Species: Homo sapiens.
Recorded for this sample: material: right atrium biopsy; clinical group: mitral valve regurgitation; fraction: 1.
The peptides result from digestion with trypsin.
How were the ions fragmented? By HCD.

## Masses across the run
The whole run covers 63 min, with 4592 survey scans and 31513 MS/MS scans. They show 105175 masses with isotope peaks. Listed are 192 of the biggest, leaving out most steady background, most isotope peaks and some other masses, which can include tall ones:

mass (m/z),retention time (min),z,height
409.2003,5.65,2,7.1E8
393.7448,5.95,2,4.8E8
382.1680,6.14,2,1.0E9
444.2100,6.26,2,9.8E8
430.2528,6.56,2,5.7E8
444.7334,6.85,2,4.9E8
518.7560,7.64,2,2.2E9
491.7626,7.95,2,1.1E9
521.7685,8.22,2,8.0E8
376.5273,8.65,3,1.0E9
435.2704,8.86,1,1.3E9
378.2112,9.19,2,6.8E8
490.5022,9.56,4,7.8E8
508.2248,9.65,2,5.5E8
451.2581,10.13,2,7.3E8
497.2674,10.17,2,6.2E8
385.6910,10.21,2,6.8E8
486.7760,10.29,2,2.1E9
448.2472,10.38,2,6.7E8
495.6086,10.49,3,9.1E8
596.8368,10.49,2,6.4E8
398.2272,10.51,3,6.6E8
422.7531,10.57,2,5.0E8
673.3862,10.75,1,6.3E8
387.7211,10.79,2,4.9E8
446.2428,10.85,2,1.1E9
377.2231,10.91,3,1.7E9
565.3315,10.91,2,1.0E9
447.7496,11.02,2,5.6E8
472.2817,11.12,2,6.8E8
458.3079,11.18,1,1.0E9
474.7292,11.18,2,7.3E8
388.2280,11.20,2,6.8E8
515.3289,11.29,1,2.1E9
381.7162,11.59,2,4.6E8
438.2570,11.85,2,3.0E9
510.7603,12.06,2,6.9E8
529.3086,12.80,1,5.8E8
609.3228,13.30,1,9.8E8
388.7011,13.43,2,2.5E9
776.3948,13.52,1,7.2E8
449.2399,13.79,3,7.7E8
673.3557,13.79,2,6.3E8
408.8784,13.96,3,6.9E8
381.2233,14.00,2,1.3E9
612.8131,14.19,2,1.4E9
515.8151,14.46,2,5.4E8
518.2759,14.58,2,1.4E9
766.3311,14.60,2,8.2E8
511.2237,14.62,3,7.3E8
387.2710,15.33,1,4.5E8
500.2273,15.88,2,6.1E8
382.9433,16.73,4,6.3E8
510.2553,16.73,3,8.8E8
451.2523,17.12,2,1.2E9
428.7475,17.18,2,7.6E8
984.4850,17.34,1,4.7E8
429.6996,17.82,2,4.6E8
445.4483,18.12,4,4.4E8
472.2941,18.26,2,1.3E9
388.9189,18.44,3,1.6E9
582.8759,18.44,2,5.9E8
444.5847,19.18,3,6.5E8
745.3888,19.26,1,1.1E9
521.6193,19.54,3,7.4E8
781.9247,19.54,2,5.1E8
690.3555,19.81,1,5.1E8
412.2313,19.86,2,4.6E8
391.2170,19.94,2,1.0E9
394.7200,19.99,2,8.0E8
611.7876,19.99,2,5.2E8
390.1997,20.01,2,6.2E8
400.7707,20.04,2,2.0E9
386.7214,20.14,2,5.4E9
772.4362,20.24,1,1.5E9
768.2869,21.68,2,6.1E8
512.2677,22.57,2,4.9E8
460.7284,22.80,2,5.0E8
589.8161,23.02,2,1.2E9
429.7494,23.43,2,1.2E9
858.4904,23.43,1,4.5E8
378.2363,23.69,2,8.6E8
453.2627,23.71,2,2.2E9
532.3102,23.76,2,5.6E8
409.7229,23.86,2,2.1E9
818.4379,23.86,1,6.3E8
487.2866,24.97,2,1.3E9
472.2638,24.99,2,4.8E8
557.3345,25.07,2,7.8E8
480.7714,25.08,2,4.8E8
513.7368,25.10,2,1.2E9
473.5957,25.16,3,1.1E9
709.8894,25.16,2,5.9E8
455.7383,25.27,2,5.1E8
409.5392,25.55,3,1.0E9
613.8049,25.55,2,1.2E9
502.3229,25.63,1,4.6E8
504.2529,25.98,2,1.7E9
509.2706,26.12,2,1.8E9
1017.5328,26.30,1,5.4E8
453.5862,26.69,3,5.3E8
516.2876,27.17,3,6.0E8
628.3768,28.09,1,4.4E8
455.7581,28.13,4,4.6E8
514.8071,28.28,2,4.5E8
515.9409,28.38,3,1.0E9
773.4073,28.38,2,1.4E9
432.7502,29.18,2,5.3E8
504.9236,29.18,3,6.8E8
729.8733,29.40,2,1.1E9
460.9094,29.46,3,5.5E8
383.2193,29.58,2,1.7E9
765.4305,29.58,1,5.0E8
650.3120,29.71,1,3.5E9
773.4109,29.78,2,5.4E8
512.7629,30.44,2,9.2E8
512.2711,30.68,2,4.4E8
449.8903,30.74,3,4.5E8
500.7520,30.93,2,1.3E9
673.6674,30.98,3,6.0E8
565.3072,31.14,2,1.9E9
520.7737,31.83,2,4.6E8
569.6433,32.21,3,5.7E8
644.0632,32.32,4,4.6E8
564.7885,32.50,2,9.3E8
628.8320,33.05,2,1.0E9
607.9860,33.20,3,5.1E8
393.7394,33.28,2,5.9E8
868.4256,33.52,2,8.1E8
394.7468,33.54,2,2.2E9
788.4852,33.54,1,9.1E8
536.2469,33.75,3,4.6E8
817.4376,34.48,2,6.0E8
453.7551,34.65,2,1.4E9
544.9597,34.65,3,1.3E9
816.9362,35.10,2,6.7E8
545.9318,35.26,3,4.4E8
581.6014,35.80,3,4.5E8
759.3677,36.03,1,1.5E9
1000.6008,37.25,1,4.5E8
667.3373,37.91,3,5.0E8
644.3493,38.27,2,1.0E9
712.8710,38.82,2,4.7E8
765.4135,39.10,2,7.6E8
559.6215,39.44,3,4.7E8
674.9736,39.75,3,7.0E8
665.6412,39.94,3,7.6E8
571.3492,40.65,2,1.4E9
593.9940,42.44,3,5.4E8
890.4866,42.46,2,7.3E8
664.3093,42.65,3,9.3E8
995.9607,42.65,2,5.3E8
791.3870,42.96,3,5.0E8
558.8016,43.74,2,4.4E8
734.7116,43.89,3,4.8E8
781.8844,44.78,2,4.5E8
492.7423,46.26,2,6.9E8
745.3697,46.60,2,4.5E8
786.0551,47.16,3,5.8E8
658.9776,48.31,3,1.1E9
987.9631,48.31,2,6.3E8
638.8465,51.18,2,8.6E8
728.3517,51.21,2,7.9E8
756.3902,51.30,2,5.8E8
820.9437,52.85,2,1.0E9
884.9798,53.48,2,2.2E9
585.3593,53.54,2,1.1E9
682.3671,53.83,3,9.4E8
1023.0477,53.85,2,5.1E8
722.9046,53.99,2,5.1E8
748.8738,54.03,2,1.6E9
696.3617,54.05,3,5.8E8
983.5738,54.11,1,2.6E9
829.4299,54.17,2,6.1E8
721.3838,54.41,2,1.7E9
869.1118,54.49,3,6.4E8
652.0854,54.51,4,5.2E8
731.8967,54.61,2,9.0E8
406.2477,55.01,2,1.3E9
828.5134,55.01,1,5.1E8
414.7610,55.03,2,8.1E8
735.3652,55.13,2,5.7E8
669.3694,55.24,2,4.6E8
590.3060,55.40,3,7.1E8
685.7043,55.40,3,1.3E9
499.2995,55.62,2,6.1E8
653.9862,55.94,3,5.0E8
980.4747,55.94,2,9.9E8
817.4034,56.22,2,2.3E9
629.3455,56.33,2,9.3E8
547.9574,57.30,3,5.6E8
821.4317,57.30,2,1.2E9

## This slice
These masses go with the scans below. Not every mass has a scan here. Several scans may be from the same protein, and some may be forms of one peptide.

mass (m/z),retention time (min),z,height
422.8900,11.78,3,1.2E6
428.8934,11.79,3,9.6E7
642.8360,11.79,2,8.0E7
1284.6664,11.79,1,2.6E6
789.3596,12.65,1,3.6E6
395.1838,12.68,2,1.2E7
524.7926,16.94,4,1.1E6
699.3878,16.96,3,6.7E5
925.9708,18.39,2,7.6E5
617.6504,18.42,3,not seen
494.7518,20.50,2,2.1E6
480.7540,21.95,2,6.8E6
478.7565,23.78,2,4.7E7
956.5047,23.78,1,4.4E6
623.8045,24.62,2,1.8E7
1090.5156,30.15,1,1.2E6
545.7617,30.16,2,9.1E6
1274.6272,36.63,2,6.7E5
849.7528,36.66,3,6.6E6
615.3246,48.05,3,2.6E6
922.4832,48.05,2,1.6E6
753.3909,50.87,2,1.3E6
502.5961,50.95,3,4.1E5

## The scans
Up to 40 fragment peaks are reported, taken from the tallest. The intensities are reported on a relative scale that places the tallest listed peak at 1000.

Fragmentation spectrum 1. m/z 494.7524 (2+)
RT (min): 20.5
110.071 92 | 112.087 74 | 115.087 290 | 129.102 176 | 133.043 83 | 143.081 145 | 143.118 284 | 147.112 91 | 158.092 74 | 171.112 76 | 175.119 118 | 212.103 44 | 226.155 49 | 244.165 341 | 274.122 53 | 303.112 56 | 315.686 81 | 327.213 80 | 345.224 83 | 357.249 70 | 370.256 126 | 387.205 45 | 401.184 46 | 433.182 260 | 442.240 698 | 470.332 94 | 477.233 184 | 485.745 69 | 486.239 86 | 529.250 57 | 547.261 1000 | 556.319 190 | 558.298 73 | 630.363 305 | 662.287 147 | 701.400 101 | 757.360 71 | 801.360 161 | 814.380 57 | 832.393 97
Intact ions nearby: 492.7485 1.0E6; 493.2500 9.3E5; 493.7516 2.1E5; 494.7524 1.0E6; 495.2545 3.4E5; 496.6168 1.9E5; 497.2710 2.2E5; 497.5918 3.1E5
Proposed sequence: GLRDPW[Dioxidation]GR, high, 90%
Source protein: NADH dehydrogenase [ubiquinone] 1 beta subcomplex subunit 3 (NDUFB3, O43676)
Peak labels:
imm(R-NH3) 112.09
a2 143.12
y1-NH3 158.09
b2 171.11
y1 175.12
b3 327.21
y6-NH3²⁺ 401.18
y3-NH3 433.18
b4 442.24
p-H2O²⁺ 485.75
p-NH3²⁺ 486.24
y4-H2O 529.25
y4 547.26
y5 662.29
b6 757.36
y6-NH3 801.36
b7 814.38

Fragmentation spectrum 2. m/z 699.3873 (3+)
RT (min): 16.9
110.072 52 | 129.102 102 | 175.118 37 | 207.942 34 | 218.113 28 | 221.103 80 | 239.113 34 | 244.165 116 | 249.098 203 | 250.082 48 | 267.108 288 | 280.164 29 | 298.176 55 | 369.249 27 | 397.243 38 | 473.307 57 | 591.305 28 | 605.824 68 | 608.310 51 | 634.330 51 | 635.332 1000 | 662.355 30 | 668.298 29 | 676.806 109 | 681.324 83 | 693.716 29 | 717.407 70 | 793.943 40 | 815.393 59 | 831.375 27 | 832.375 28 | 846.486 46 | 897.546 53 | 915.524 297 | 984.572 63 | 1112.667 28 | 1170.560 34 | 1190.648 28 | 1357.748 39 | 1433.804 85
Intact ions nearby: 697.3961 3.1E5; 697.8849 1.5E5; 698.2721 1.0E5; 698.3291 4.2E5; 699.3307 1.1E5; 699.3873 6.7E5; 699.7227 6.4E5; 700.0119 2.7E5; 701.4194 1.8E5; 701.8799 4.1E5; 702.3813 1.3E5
Proposed sequence: EHPTVVPSHKSPVLDTKPK, high, 90%
Source protein: Chloride channel CLIC-like protein 1 (CLCC1, Q96S66)
Peak labels:
imm(H) 110.07
y1-H2O 129.10
a2 239.11
y2 244.17
b2-H2O 249.10
b2 267.11
PTV-H2O internal 280.16
PTV internal 298.18
PTVV internal 397.24
y4 473.31
b11-H2O²⁺ 591.31
PSHKSP internal 634.33
p-NH3³⁺ 693.72
y13²⁺ 717.41
y8 897.55
y17²⁺ 915.52
y9 984.57
y10 1112.67
y13 1433.80

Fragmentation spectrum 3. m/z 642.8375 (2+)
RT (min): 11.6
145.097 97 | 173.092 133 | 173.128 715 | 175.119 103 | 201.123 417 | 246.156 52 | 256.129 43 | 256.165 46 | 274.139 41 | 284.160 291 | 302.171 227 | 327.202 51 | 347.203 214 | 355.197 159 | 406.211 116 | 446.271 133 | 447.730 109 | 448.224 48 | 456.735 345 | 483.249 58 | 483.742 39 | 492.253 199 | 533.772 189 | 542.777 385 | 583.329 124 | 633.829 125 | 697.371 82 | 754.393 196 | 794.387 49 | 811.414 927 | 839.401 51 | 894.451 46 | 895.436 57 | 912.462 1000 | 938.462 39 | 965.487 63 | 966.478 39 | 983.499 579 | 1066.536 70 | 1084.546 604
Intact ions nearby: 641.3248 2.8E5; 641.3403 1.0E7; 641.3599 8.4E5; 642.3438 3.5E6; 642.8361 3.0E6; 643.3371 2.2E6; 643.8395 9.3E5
Proposed sequence: SLTATGGNHVTAR, very high, 99%
Source protein: Filamin-C (FLNC, Q14315)
Peak labels:
TA-CO internal 145.10
TA internal 173.09
a2 173.13
y1 175.12
b2 201.12
y2 246.16
TAT-H2O internal 256.13
TAT internal 274.14
b3-H2O 284.16
b3 302.17
y3 347.20
b4-H2O 355.20
y8²⁺ 406.21
y4 446.27
y9-H2O²⁺ 447.73
y9-NH3²⁺ 448.22
y9²⁺ 456.74
y10-H2O²⁺ 483.25
y10-NH3²⁺ 483.74
y10²⁺ 492.25
y11-H2O²⁺ 533.77
y11²⁺ 542.78
y5 583.33
p-H2O²⁺ 633.83
y6 697.37
y7 754.39
y8-NH3 794.39
y8 811.41
b9 839.40
y9-H2O 894.45
y9-NH3 895.44
y9 912.46
b10 938.46
y10-H2O 965.49
y10-NH3 966.48
y10 983.50
y11-H2O 1066.54
y11 1084.55

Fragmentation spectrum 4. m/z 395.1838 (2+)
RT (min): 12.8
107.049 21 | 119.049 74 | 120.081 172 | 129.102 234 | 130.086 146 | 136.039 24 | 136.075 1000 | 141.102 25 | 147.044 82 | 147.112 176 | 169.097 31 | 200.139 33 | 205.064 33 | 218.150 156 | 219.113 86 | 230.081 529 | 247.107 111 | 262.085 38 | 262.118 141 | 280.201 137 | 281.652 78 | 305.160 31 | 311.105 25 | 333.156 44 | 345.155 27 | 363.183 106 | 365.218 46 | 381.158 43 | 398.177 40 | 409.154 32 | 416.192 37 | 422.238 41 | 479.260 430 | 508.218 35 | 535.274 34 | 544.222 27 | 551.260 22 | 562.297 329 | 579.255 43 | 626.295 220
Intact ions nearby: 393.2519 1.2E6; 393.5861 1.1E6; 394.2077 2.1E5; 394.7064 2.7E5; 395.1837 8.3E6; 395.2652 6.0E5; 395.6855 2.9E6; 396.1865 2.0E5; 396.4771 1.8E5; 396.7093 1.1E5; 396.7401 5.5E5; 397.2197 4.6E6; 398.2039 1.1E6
Proposed sequence: YM[Oxidation]GGFAK, very high, 99%
Source protein: NADH dehydrogenase [ubiquinone] 1 beta subcomplex subunit 3 (NDUFB3, O43676)
Peak labels:
imm(F) 120.08
y1-H2O 129.10
y1-NH3 130.09
imm(Y) 136.08
y1 147.11
y2-H2O 200.14
M[Oxidation]G internal 205.06
y2 218.15
FA internal 219.11
b2-CH4SO 247.11
M[Oxidation]GG internal 262.09
GGF internal 262.12
b2 311.11
GGFA internal 333.16
p-CH4SO²⁺ 363.18
y3 365.22
M[Oxidation]GGF internal 409.15
y4 422.24
y5 479.26
b5-CH4SO 508.22
y6-CH4SO 562.30
b6-CH4SO 579.26
y6 626.30

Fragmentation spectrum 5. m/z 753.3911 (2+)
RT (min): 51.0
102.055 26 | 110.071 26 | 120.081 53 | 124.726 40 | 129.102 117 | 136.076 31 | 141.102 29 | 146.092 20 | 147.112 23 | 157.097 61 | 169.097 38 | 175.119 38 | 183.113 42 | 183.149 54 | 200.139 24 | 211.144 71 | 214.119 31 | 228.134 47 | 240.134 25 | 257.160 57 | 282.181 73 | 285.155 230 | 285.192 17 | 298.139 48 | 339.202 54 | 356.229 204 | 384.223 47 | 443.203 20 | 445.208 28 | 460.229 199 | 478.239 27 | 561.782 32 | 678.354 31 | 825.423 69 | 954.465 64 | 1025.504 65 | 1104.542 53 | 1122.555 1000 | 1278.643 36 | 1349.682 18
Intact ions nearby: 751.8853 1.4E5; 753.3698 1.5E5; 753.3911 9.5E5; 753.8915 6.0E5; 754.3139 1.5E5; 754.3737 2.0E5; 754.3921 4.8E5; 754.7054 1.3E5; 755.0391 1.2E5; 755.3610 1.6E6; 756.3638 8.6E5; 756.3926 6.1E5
Proposed sequence: GVAGVPAEFSIW[Oxidation]TR, moderate, 75%
Source protein: Filamin-C (FLNC, Q14315), if the peptide is right
Peak labels:
imm(E) 102.06
imm(F) 120.08
a2 129.10
PA-CO internal 141.10
b2 157.10
PA internal 169.10
y1 175.12
a3 200.14
b3 228.13
a4 257.16
b4 285.16
PAE internal 298.14
a5 356.23
b5 384.22
PAEF internal 445.21
y3-H2O 460.23
y3 478.24
y9²⁺ 561.78
y5 678.35
y6 825.42
y7 954.47
y8 1025.50
y9-H2O 1104.54
y9 1122.56
y11 1278.64
y12 1349.68

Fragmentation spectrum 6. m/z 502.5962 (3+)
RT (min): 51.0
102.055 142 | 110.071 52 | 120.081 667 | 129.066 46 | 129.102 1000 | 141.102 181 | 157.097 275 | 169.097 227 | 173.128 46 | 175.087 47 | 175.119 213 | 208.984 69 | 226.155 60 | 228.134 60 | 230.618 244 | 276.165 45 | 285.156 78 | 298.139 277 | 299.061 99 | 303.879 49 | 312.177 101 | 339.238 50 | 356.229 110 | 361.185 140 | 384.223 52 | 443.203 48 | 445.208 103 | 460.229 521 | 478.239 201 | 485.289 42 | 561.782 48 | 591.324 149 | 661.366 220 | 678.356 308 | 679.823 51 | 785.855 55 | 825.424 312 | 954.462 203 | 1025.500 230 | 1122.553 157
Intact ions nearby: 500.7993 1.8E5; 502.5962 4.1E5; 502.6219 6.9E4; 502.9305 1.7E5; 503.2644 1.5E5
Proposed sequence: GVAGVPAEFSIW[Oxidation]TR, high, 90%
Source protein: Filamin-C (FLNC, Q14315)
Peak labels:
imm(E) 102.06
imm(F) 120.08
AG internal 129.07
a2 129.10
PA-CO internal 141.10
b2 157.10
PA internal 169.10
y1 175.12
b3 228.13
y3-H2O²⁺ 230.62
y2 276.17
b4 285.16
PAE internal 298.14
a5 356.23
b5 384.22
PAEF internal 445.21
y3-H2O 460.23
y3 478.24
y9²⁺ 561.78
y4 591.32
y5 678.36
y6 825.42
y7 954.46
y8 1025.50
y9 1122.55

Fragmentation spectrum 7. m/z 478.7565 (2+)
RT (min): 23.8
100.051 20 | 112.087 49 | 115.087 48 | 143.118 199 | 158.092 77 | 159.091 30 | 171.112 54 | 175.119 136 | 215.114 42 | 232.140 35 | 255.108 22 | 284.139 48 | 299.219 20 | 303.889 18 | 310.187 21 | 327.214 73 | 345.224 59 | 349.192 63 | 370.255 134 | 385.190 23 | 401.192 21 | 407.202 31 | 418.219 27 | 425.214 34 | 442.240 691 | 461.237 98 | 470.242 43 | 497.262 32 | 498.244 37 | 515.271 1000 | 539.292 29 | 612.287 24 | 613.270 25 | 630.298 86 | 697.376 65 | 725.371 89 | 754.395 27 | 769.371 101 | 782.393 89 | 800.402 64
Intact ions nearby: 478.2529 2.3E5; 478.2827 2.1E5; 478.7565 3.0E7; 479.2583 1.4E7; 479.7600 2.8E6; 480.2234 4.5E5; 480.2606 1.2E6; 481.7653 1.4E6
Relative to scan 1, this peptide measures about 31.99 Da lighter. The peaks in common include that scan's b2, b3, b4 and y1. Shifted by that mass: that scan's b6 to 725.37, b7 to 782.39, y4 to 515.27, y5 to 630.30.
Proposed sequence: GLRDPWGR, very high, 99%
Source protein: NADH dehydrogenase [ubiquinone] 1 beta subcomplex subunit 3 (NDUFB3, O43676)
Peak labels:
imm(R-NH3) 112.09
a2 143.12
y1-NH3 158.09
imm(W) 159.09
b2 171.11
y1 175.12
y2-NH3 215.11
y2 232.14
PW internal 284.14
a3 299.22
b3-NH3 310.19
b3 327.21
y6-NH3²⁺ 385.19
y3-NH3 401.19
y3 418.22
b4-NH3 425.21
b4 442.24
p-NH3²⁺ 470.24
y4-H2O 497.26
y4-NH3 498.24
y4 515.27
b5 539.29
y5-H2O 612.29
y5-NH3 613.27
y5 630.30
a6 697.38
b6 725.37
a7 754.40
y6-NH3 769.37
b7 782.39

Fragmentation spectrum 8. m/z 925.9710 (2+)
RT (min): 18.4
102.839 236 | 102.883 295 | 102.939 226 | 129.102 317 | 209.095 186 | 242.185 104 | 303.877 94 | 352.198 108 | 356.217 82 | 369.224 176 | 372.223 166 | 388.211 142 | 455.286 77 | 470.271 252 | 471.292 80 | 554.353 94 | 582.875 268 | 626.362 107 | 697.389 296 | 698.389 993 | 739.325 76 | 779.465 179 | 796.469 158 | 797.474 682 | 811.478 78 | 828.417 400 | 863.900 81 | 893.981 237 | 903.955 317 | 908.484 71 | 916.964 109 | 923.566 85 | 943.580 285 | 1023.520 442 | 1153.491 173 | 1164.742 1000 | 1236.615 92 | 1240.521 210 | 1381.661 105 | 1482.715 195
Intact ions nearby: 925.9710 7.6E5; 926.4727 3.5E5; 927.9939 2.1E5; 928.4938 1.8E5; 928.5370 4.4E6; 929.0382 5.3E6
Proposed sequence: TRAAQSPPVDSAAETPPR, high, 90%
Source protein: Heat shock protein beta-3 (HSPB3, Q12988)
Peak labels:
y3-NH3 352.20
y3 369.22
y4 470.27
y8 828.42
b9 908.48
p-H2O²⁺ 916.96
b10 1023.52
y12 1236.62
b14 1381.66
b15 1482.72

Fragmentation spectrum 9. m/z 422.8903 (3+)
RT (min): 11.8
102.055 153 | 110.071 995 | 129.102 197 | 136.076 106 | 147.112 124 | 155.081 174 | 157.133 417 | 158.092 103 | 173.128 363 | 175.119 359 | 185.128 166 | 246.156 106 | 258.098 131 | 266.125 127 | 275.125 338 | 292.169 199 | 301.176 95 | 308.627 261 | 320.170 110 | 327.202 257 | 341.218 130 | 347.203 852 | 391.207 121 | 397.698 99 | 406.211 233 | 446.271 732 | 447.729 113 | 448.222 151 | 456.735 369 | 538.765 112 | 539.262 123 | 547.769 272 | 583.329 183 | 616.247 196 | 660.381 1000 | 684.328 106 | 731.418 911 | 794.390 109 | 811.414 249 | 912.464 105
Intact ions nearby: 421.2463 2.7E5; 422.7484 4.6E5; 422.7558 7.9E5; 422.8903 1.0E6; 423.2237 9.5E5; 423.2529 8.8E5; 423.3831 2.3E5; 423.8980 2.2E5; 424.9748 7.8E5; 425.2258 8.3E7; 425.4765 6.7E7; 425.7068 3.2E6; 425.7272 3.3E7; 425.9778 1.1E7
Against scan 3, the neutral mass is about 18.01 Da lighter. The peaks in common include scan 3's y2, y3, y4, y5, y8, y8²⁺, y9 and y9²⁺.
Proposed sequence: SLT[Dehydrated]ATGGNHVTAR, low, 55%; S[Dehydrated]LTATGGNHVTAR, very low, 30%
Localization is not certain.
Source protein: Filamin-C (FLNC, Q14315)
Peak labels (top candidate):
imm(H) 110.07
T[Dehydrated]A internal 155.08
y1-NH3 158.09
a2 173.13
y1 175.12
y2 246.16
y5²⁺ 292.17
y3 347.20
y8-NH3²⁺ 397.70
y8²⁺ 406.21
y4 446.27
y9-H2O²⁺ 447.73
y9-NH3²⁺ 448.22
y9²⁺ 456.74
y5 583.33
b8 684.33
y8-NH3 794.39
y8 811.41
y9 912.46

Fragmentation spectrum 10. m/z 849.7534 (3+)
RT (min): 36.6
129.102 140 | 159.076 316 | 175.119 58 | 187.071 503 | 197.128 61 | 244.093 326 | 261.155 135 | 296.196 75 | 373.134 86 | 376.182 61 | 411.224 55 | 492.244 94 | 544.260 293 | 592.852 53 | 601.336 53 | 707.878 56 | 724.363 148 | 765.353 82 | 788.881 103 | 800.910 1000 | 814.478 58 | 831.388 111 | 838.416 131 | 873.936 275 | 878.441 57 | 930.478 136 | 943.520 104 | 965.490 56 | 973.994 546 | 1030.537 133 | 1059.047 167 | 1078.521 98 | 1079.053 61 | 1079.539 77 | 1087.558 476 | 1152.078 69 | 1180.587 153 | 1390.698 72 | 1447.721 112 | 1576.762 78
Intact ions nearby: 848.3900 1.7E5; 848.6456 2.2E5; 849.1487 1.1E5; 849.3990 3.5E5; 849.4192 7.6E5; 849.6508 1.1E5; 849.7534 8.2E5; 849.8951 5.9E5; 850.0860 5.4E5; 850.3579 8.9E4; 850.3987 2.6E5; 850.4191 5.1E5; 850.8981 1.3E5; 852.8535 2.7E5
Proposed sequence: DAGEGGLSLAVEGPSKAEITC[Carbamidomethyl]KDNK picked at isotope +1, very high, 99%
Source protein: Filamin-C (FLNC, Q14315)
Peak labels:
y1-H2O 129.10
a2 159.08
b2 187.07
b3 244.09
y2 261.16
b4 373.13
y3 376.18
y13²⁺ 724.36
y6 765.35
y14²⁺ 788.88
y15²⁺ 838.42
y16²⁺ 873.94
y7 878.44
y17²⁺ 930.48
y18²⁺ 973.99
y19²⁺ 1030.54
y20²⁺ 1059.05
y9 1078.52
y21-NH3²⁺ 1079.05
y21²⁺ 1087.56
y22²⁺ 1152.08
y23²⁺ 1180.59
y12 1390.70
y13 1447.72
y14 1576.76

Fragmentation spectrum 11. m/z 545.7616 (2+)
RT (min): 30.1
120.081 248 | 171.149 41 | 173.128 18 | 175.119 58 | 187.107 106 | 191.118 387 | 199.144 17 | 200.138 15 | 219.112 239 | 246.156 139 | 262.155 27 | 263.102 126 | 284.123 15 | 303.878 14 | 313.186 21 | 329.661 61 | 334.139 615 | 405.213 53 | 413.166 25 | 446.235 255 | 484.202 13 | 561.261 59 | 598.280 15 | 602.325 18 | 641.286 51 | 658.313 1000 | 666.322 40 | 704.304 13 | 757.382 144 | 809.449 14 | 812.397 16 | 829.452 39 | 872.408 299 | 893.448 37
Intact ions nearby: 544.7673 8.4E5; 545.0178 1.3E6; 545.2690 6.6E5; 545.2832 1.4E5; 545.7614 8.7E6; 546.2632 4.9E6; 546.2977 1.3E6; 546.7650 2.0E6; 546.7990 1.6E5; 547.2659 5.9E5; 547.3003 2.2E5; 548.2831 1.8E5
Proposed sequence: AFDVPDAEAR, very high, 99%
Source protein: Chloride channel CLIC-like protein 1 (CLCC1, Q96S66)
Peak labels:
imm(F) 120.08
y1 175.12
a2 191.12
b2 219.11
y2 246.16
FD internal 263.10
PDA internal 284.12
y6²⁺ 329.66
b3 334.14
PDAE internal 413.17
y4 446.24
PDAEA internal 484.20
y5 561.26
y6-NH3 641.29
y6 658.31
y7 757.38
y8 872.41

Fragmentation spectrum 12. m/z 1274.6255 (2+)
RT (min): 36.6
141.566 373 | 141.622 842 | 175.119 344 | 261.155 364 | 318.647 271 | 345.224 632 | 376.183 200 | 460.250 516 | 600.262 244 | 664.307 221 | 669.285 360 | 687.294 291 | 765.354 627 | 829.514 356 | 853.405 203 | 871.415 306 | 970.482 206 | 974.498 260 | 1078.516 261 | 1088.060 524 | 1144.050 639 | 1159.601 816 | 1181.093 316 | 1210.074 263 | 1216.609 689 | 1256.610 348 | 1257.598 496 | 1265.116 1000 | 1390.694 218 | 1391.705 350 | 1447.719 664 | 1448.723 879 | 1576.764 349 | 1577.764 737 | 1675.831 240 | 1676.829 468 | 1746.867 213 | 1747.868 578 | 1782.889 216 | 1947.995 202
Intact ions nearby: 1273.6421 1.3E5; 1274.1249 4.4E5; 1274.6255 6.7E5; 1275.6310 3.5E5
Proposed sequence: DAGEGGLSLAVEGPSKAEITC[Carbamidomethyl]KDNK picked at isotope +2, very high, 99%
Source protein: Filamin-C (FLNC, Q14315)
Peak labels:
y2 261.16
y3 376.18
b7 600.26
y5 664.31
b8-H2O 669.29
b8 687.29
y6 765.35
b10-H2O 853.41
b10 871.42
b11 970.48
y9 1078.52
p-NH3²⁺ 1265.12
y12 1390.69
y12 isotope 1391.71
y13 1447.72
y13 isotope 1448.72
y14 1576.76
y14 isotope 1577.76
y15 1675.83
y15 isotope 1676.83
y16 1746.87
y16 isotope 1747.87

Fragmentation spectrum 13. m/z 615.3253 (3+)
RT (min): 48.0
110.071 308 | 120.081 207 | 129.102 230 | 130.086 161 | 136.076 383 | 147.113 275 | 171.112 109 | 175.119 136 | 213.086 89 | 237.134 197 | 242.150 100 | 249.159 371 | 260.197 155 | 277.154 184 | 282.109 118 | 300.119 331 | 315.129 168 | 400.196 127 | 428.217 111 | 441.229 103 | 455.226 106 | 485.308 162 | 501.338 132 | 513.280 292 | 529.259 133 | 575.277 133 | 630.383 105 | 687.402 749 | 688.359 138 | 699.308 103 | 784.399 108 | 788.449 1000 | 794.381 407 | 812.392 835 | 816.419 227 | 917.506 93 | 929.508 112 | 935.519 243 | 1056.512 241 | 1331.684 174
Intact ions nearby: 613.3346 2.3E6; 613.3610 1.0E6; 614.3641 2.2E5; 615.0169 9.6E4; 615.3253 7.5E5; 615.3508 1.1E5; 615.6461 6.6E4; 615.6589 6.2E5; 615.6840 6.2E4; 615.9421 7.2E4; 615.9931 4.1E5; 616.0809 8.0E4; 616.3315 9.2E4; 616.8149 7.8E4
Proposed sequence: LYVHPDSPFTGEQLLK, very high, 99%
Source protein: T-box transcription factor TBX20 (TBX20, Q9UMR3)
Peak labels:
imm(H) 110.07
imm(F) 120.08
y1-H2O 129.10
y1-NH3 130.09
imm(Y) 136.08
y1 147.11
PD internal 213.09
VH internal 237.13
QL internal 242.15
a2 249.16
y2 260.20
b2 277.15
PDS-H2O internal 282.11
PDS internal 300.12
GEQ internal 315.13
YVH internal 400.20
b8²⁺ 455.23
y4 501.34
b4 513.28
y5 630.38
y6 687.40
a7 784.40
y7 788.45
b7-H2O 794.38
b7 812.39
y8-H2O 917.51
y8 935.52
b9 1056.51
y12 1331.68

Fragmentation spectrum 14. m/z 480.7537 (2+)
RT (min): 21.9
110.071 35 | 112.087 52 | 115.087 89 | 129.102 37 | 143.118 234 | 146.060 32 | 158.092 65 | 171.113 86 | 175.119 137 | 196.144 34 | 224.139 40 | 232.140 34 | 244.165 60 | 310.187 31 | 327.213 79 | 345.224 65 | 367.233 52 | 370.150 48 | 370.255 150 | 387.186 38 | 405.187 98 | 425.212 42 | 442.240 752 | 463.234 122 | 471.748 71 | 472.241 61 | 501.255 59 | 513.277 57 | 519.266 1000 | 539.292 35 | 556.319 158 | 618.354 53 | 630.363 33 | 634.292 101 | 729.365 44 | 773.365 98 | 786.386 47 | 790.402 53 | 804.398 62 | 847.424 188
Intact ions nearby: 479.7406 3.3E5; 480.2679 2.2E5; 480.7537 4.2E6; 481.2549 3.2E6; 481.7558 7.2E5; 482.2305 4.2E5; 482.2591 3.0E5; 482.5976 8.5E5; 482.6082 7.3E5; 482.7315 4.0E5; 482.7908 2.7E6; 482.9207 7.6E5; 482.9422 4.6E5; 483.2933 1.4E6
Compared with scan 7, this peptide measures about 3.99 Da heavier. The peaks in common include scan 7's b2, b3, b4, b5, y1 and y2. Moved by the same mass: scan 7's b6 to 729.37, b7 to 786.39, y4 to 519.27, y5 to 634.29.
Proposed sequence: GLRDPW[Trp->Kynurenin]GR, high, 90%
Source protein: NADH dehydrogenase [ubiquinone] 1 beta subcomplex subunit 3 (NDUFB3, O43676)
Peak labels:
imm(R-NH3) 112.09
a2 143.12
y1-NH3 158.09
b2 171.11
y1 175.12
y2 232.14
b3-NH3 310.19
b3 327.21
y6-NH3²⁺ 387.19
y3-NH3 405.19
b4-NH3 425.21
b4 442.24
p-H2O²⁺ 471.75
p-NH3²⁺ 472.24
y4-H2O 501.26
y4 519.27
b5 539.29
y5 634.29
b6 729.37
y6-NH3 773.37
b7 786.39

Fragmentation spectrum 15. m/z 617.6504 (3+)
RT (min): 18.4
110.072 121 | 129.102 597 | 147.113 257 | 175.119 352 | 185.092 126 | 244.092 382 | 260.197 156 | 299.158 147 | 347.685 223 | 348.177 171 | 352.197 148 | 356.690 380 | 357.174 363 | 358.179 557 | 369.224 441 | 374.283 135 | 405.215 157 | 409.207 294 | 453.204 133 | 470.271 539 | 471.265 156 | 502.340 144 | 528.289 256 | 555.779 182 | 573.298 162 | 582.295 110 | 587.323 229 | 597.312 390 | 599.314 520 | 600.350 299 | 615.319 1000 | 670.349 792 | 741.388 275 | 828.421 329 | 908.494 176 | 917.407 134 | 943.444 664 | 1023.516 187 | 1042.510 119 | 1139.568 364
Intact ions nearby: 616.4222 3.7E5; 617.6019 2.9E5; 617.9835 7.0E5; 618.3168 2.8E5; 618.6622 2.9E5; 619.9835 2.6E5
Same neutral mass as scan 8, at another charge and at about the same time. The peaks in common include that scan's b9, b10, y3, y4 and y8.
Proposed sequence: TRAAQSPPVDSAAETPPR, very high, 99%
Source protein: Heat shock protein beta-3 (HSPB3, Q12988)
Peak labels:
y1 175.12
SP internal 185.09
b6-H2O²⁺ 299.16
b7-H2O²⁺ 347.69
b7-NH3²⁺ 348.18
y3-NH3 352.20
b7²⁺ 356.69
y3 369.22
b8²⁺ 405.22
PPVD internal 409.21
y4 470.27
b5 528.29
b11²⁺ 555.78
a6 587.32
b6-H2O 597.31
y5 599.31
b6 615.32
y6 670.35
y7 741.39
y8 828.42
b9 908.49
y9 943.44
b10 1023.52
y10 1042.51
y11 1139.57

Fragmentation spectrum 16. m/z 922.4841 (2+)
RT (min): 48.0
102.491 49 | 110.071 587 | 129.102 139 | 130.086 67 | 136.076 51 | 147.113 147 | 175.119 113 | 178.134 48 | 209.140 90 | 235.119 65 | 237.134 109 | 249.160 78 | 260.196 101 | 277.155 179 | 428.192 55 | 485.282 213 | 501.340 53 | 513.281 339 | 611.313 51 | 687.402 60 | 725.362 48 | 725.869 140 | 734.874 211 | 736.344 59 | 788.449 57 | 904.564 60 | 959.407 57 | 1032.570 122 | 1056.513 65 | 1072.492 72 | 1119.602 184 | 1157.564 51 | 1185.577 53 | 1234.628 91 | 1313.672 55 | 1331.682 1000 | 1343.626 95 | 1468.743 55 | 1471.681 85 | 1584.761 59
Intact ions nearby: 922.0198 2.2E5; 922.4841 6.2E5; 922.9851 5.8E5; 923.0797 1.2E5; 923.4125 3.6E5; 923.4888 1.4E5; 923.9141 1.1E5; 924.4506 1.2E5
Same neutral mass as scan 13, in a different charge state and at about the same time. Shared peaks include that scan's b4, b9, y1, y2, y4, y6, y7 and y12.
Proposed sequence: LYVHPDSPFTGEQLLK, very high, 99%
Source protein: T-box transcription factor TBX20 (TBX20, Q9UMR3)
Peak labels:
imm(H) 110.07
y1-H2O 129.10
y1-NH3 130.09
imm(Y) 136.08
y1 147.11
VH-CO internal 209.14
HP internal 235.12
VH internal 237.13
a2 249.16
y2 260.20
b2 277.16
y4 501.34
b4 513.28
y6 687.40
b6 725.36
y13-H2O²⁺ 725.87
y13²⁺ 734.87
b13²⁺ 736.34
y7 788.45
y9 1032.57
b9 1056.51
y10 1119.60
b10 1157.56
y11 1234.63
y12-H2O 1313.67
y12 1331.68
b12 1343.63
y13 1468.74
b13 1471.68
b14 1584.76

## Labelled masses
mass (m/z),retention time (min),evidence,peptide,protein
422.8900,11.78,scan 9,SLT[Dehydrated]ATGGNHVTAR (site uncertain),FLNC
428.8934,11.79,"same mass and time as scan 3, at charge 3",SLTATGGNHVTAR,FLNC
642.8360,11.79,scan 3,SLTATGGNHVTAR,FLNC
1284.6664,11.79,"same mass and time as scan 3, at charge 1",SLTATGGNHVTAR,FLNC
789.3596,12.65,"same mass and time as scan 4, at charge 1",YM[Oxidation]GGFAK,NDUFB3
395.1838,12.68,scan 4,YM[Oxidation]GGFAK,NDUFB3
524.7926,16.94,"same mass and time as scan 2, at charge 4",EHPTVVPSHKSPVLDTKPK,CLCC1
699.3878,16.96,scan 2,EHPTVVPSHKSPVLDTKPK,CLCC1
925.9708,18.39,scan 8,TRAAQSPPVDSAAETPPR,HSPB3
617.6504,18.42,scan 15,TRAAQSPPVDSAAETPPR,HSPB3
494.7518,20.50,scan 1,GLRDPW[Dioxidation]GR,NDUFB3
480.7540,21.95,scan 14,GLRDPW[Trp->Kynurenin]GR,NDUFB3
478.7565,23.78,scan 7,GLRDPWGR,NDUFB3
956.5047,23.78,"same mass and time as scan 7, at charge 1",GLRDPWGR,NDUFB3
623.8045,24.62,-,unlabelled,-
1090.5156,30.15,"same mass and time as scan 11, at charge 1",AFDVPDAEAR,CLCC1
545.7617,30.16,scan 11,AFDVPDAEAR,CLCC1
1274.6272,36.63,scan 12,DAGEGGLSLAVEGPSKAEITC[Carbamidomethyl]KDNK picked at isotope +2,FLNC
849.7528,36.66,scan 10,DAGEGGLSLAVEGPSKAEITC[Carbamidomethyl]KDNK picked at isotope +1,FLNC
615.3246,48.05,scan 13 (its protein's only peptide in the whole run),LYVHPDSPFTGEQLLK,TBX20 (rests on one peptide)
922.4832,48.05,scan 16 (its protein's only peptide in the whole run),LYVHPDSPFTGEQLLK,TBX20 (rests on one peptide)
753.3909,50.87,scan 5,GVAGVPAEFSIW[Oxidation]TR (uncertain),"FLNC, if the peptide is right"
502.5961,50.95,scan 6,GVAGVPAEFSIW[Oxidation]TR,FLNC

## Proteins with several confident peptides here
- Scans 1, 4, 7 and 14: 2 peptides of NADH dehydrogenase [ubiquinone] 1 beta subcomplex subunit 3 (NDUFB3, O43676). These scans cover residues 40-47 and 53-59 of its 98 residues.
- Scans 2 and 11: 2 peptides of Chloride channel CLIC-like protein 1 (CLCC1, Q96S66). These scans cover residues 444-472 of its 551 residues.
- Scans 3, 6, 9, 10 and 12: 3 peptides of Filamin-C (FLNC, Q14315). These scans cover residues 1279-1291, 1886-1910 and 2327-2340 of its 2725 residues. Scan 5 may belong here too.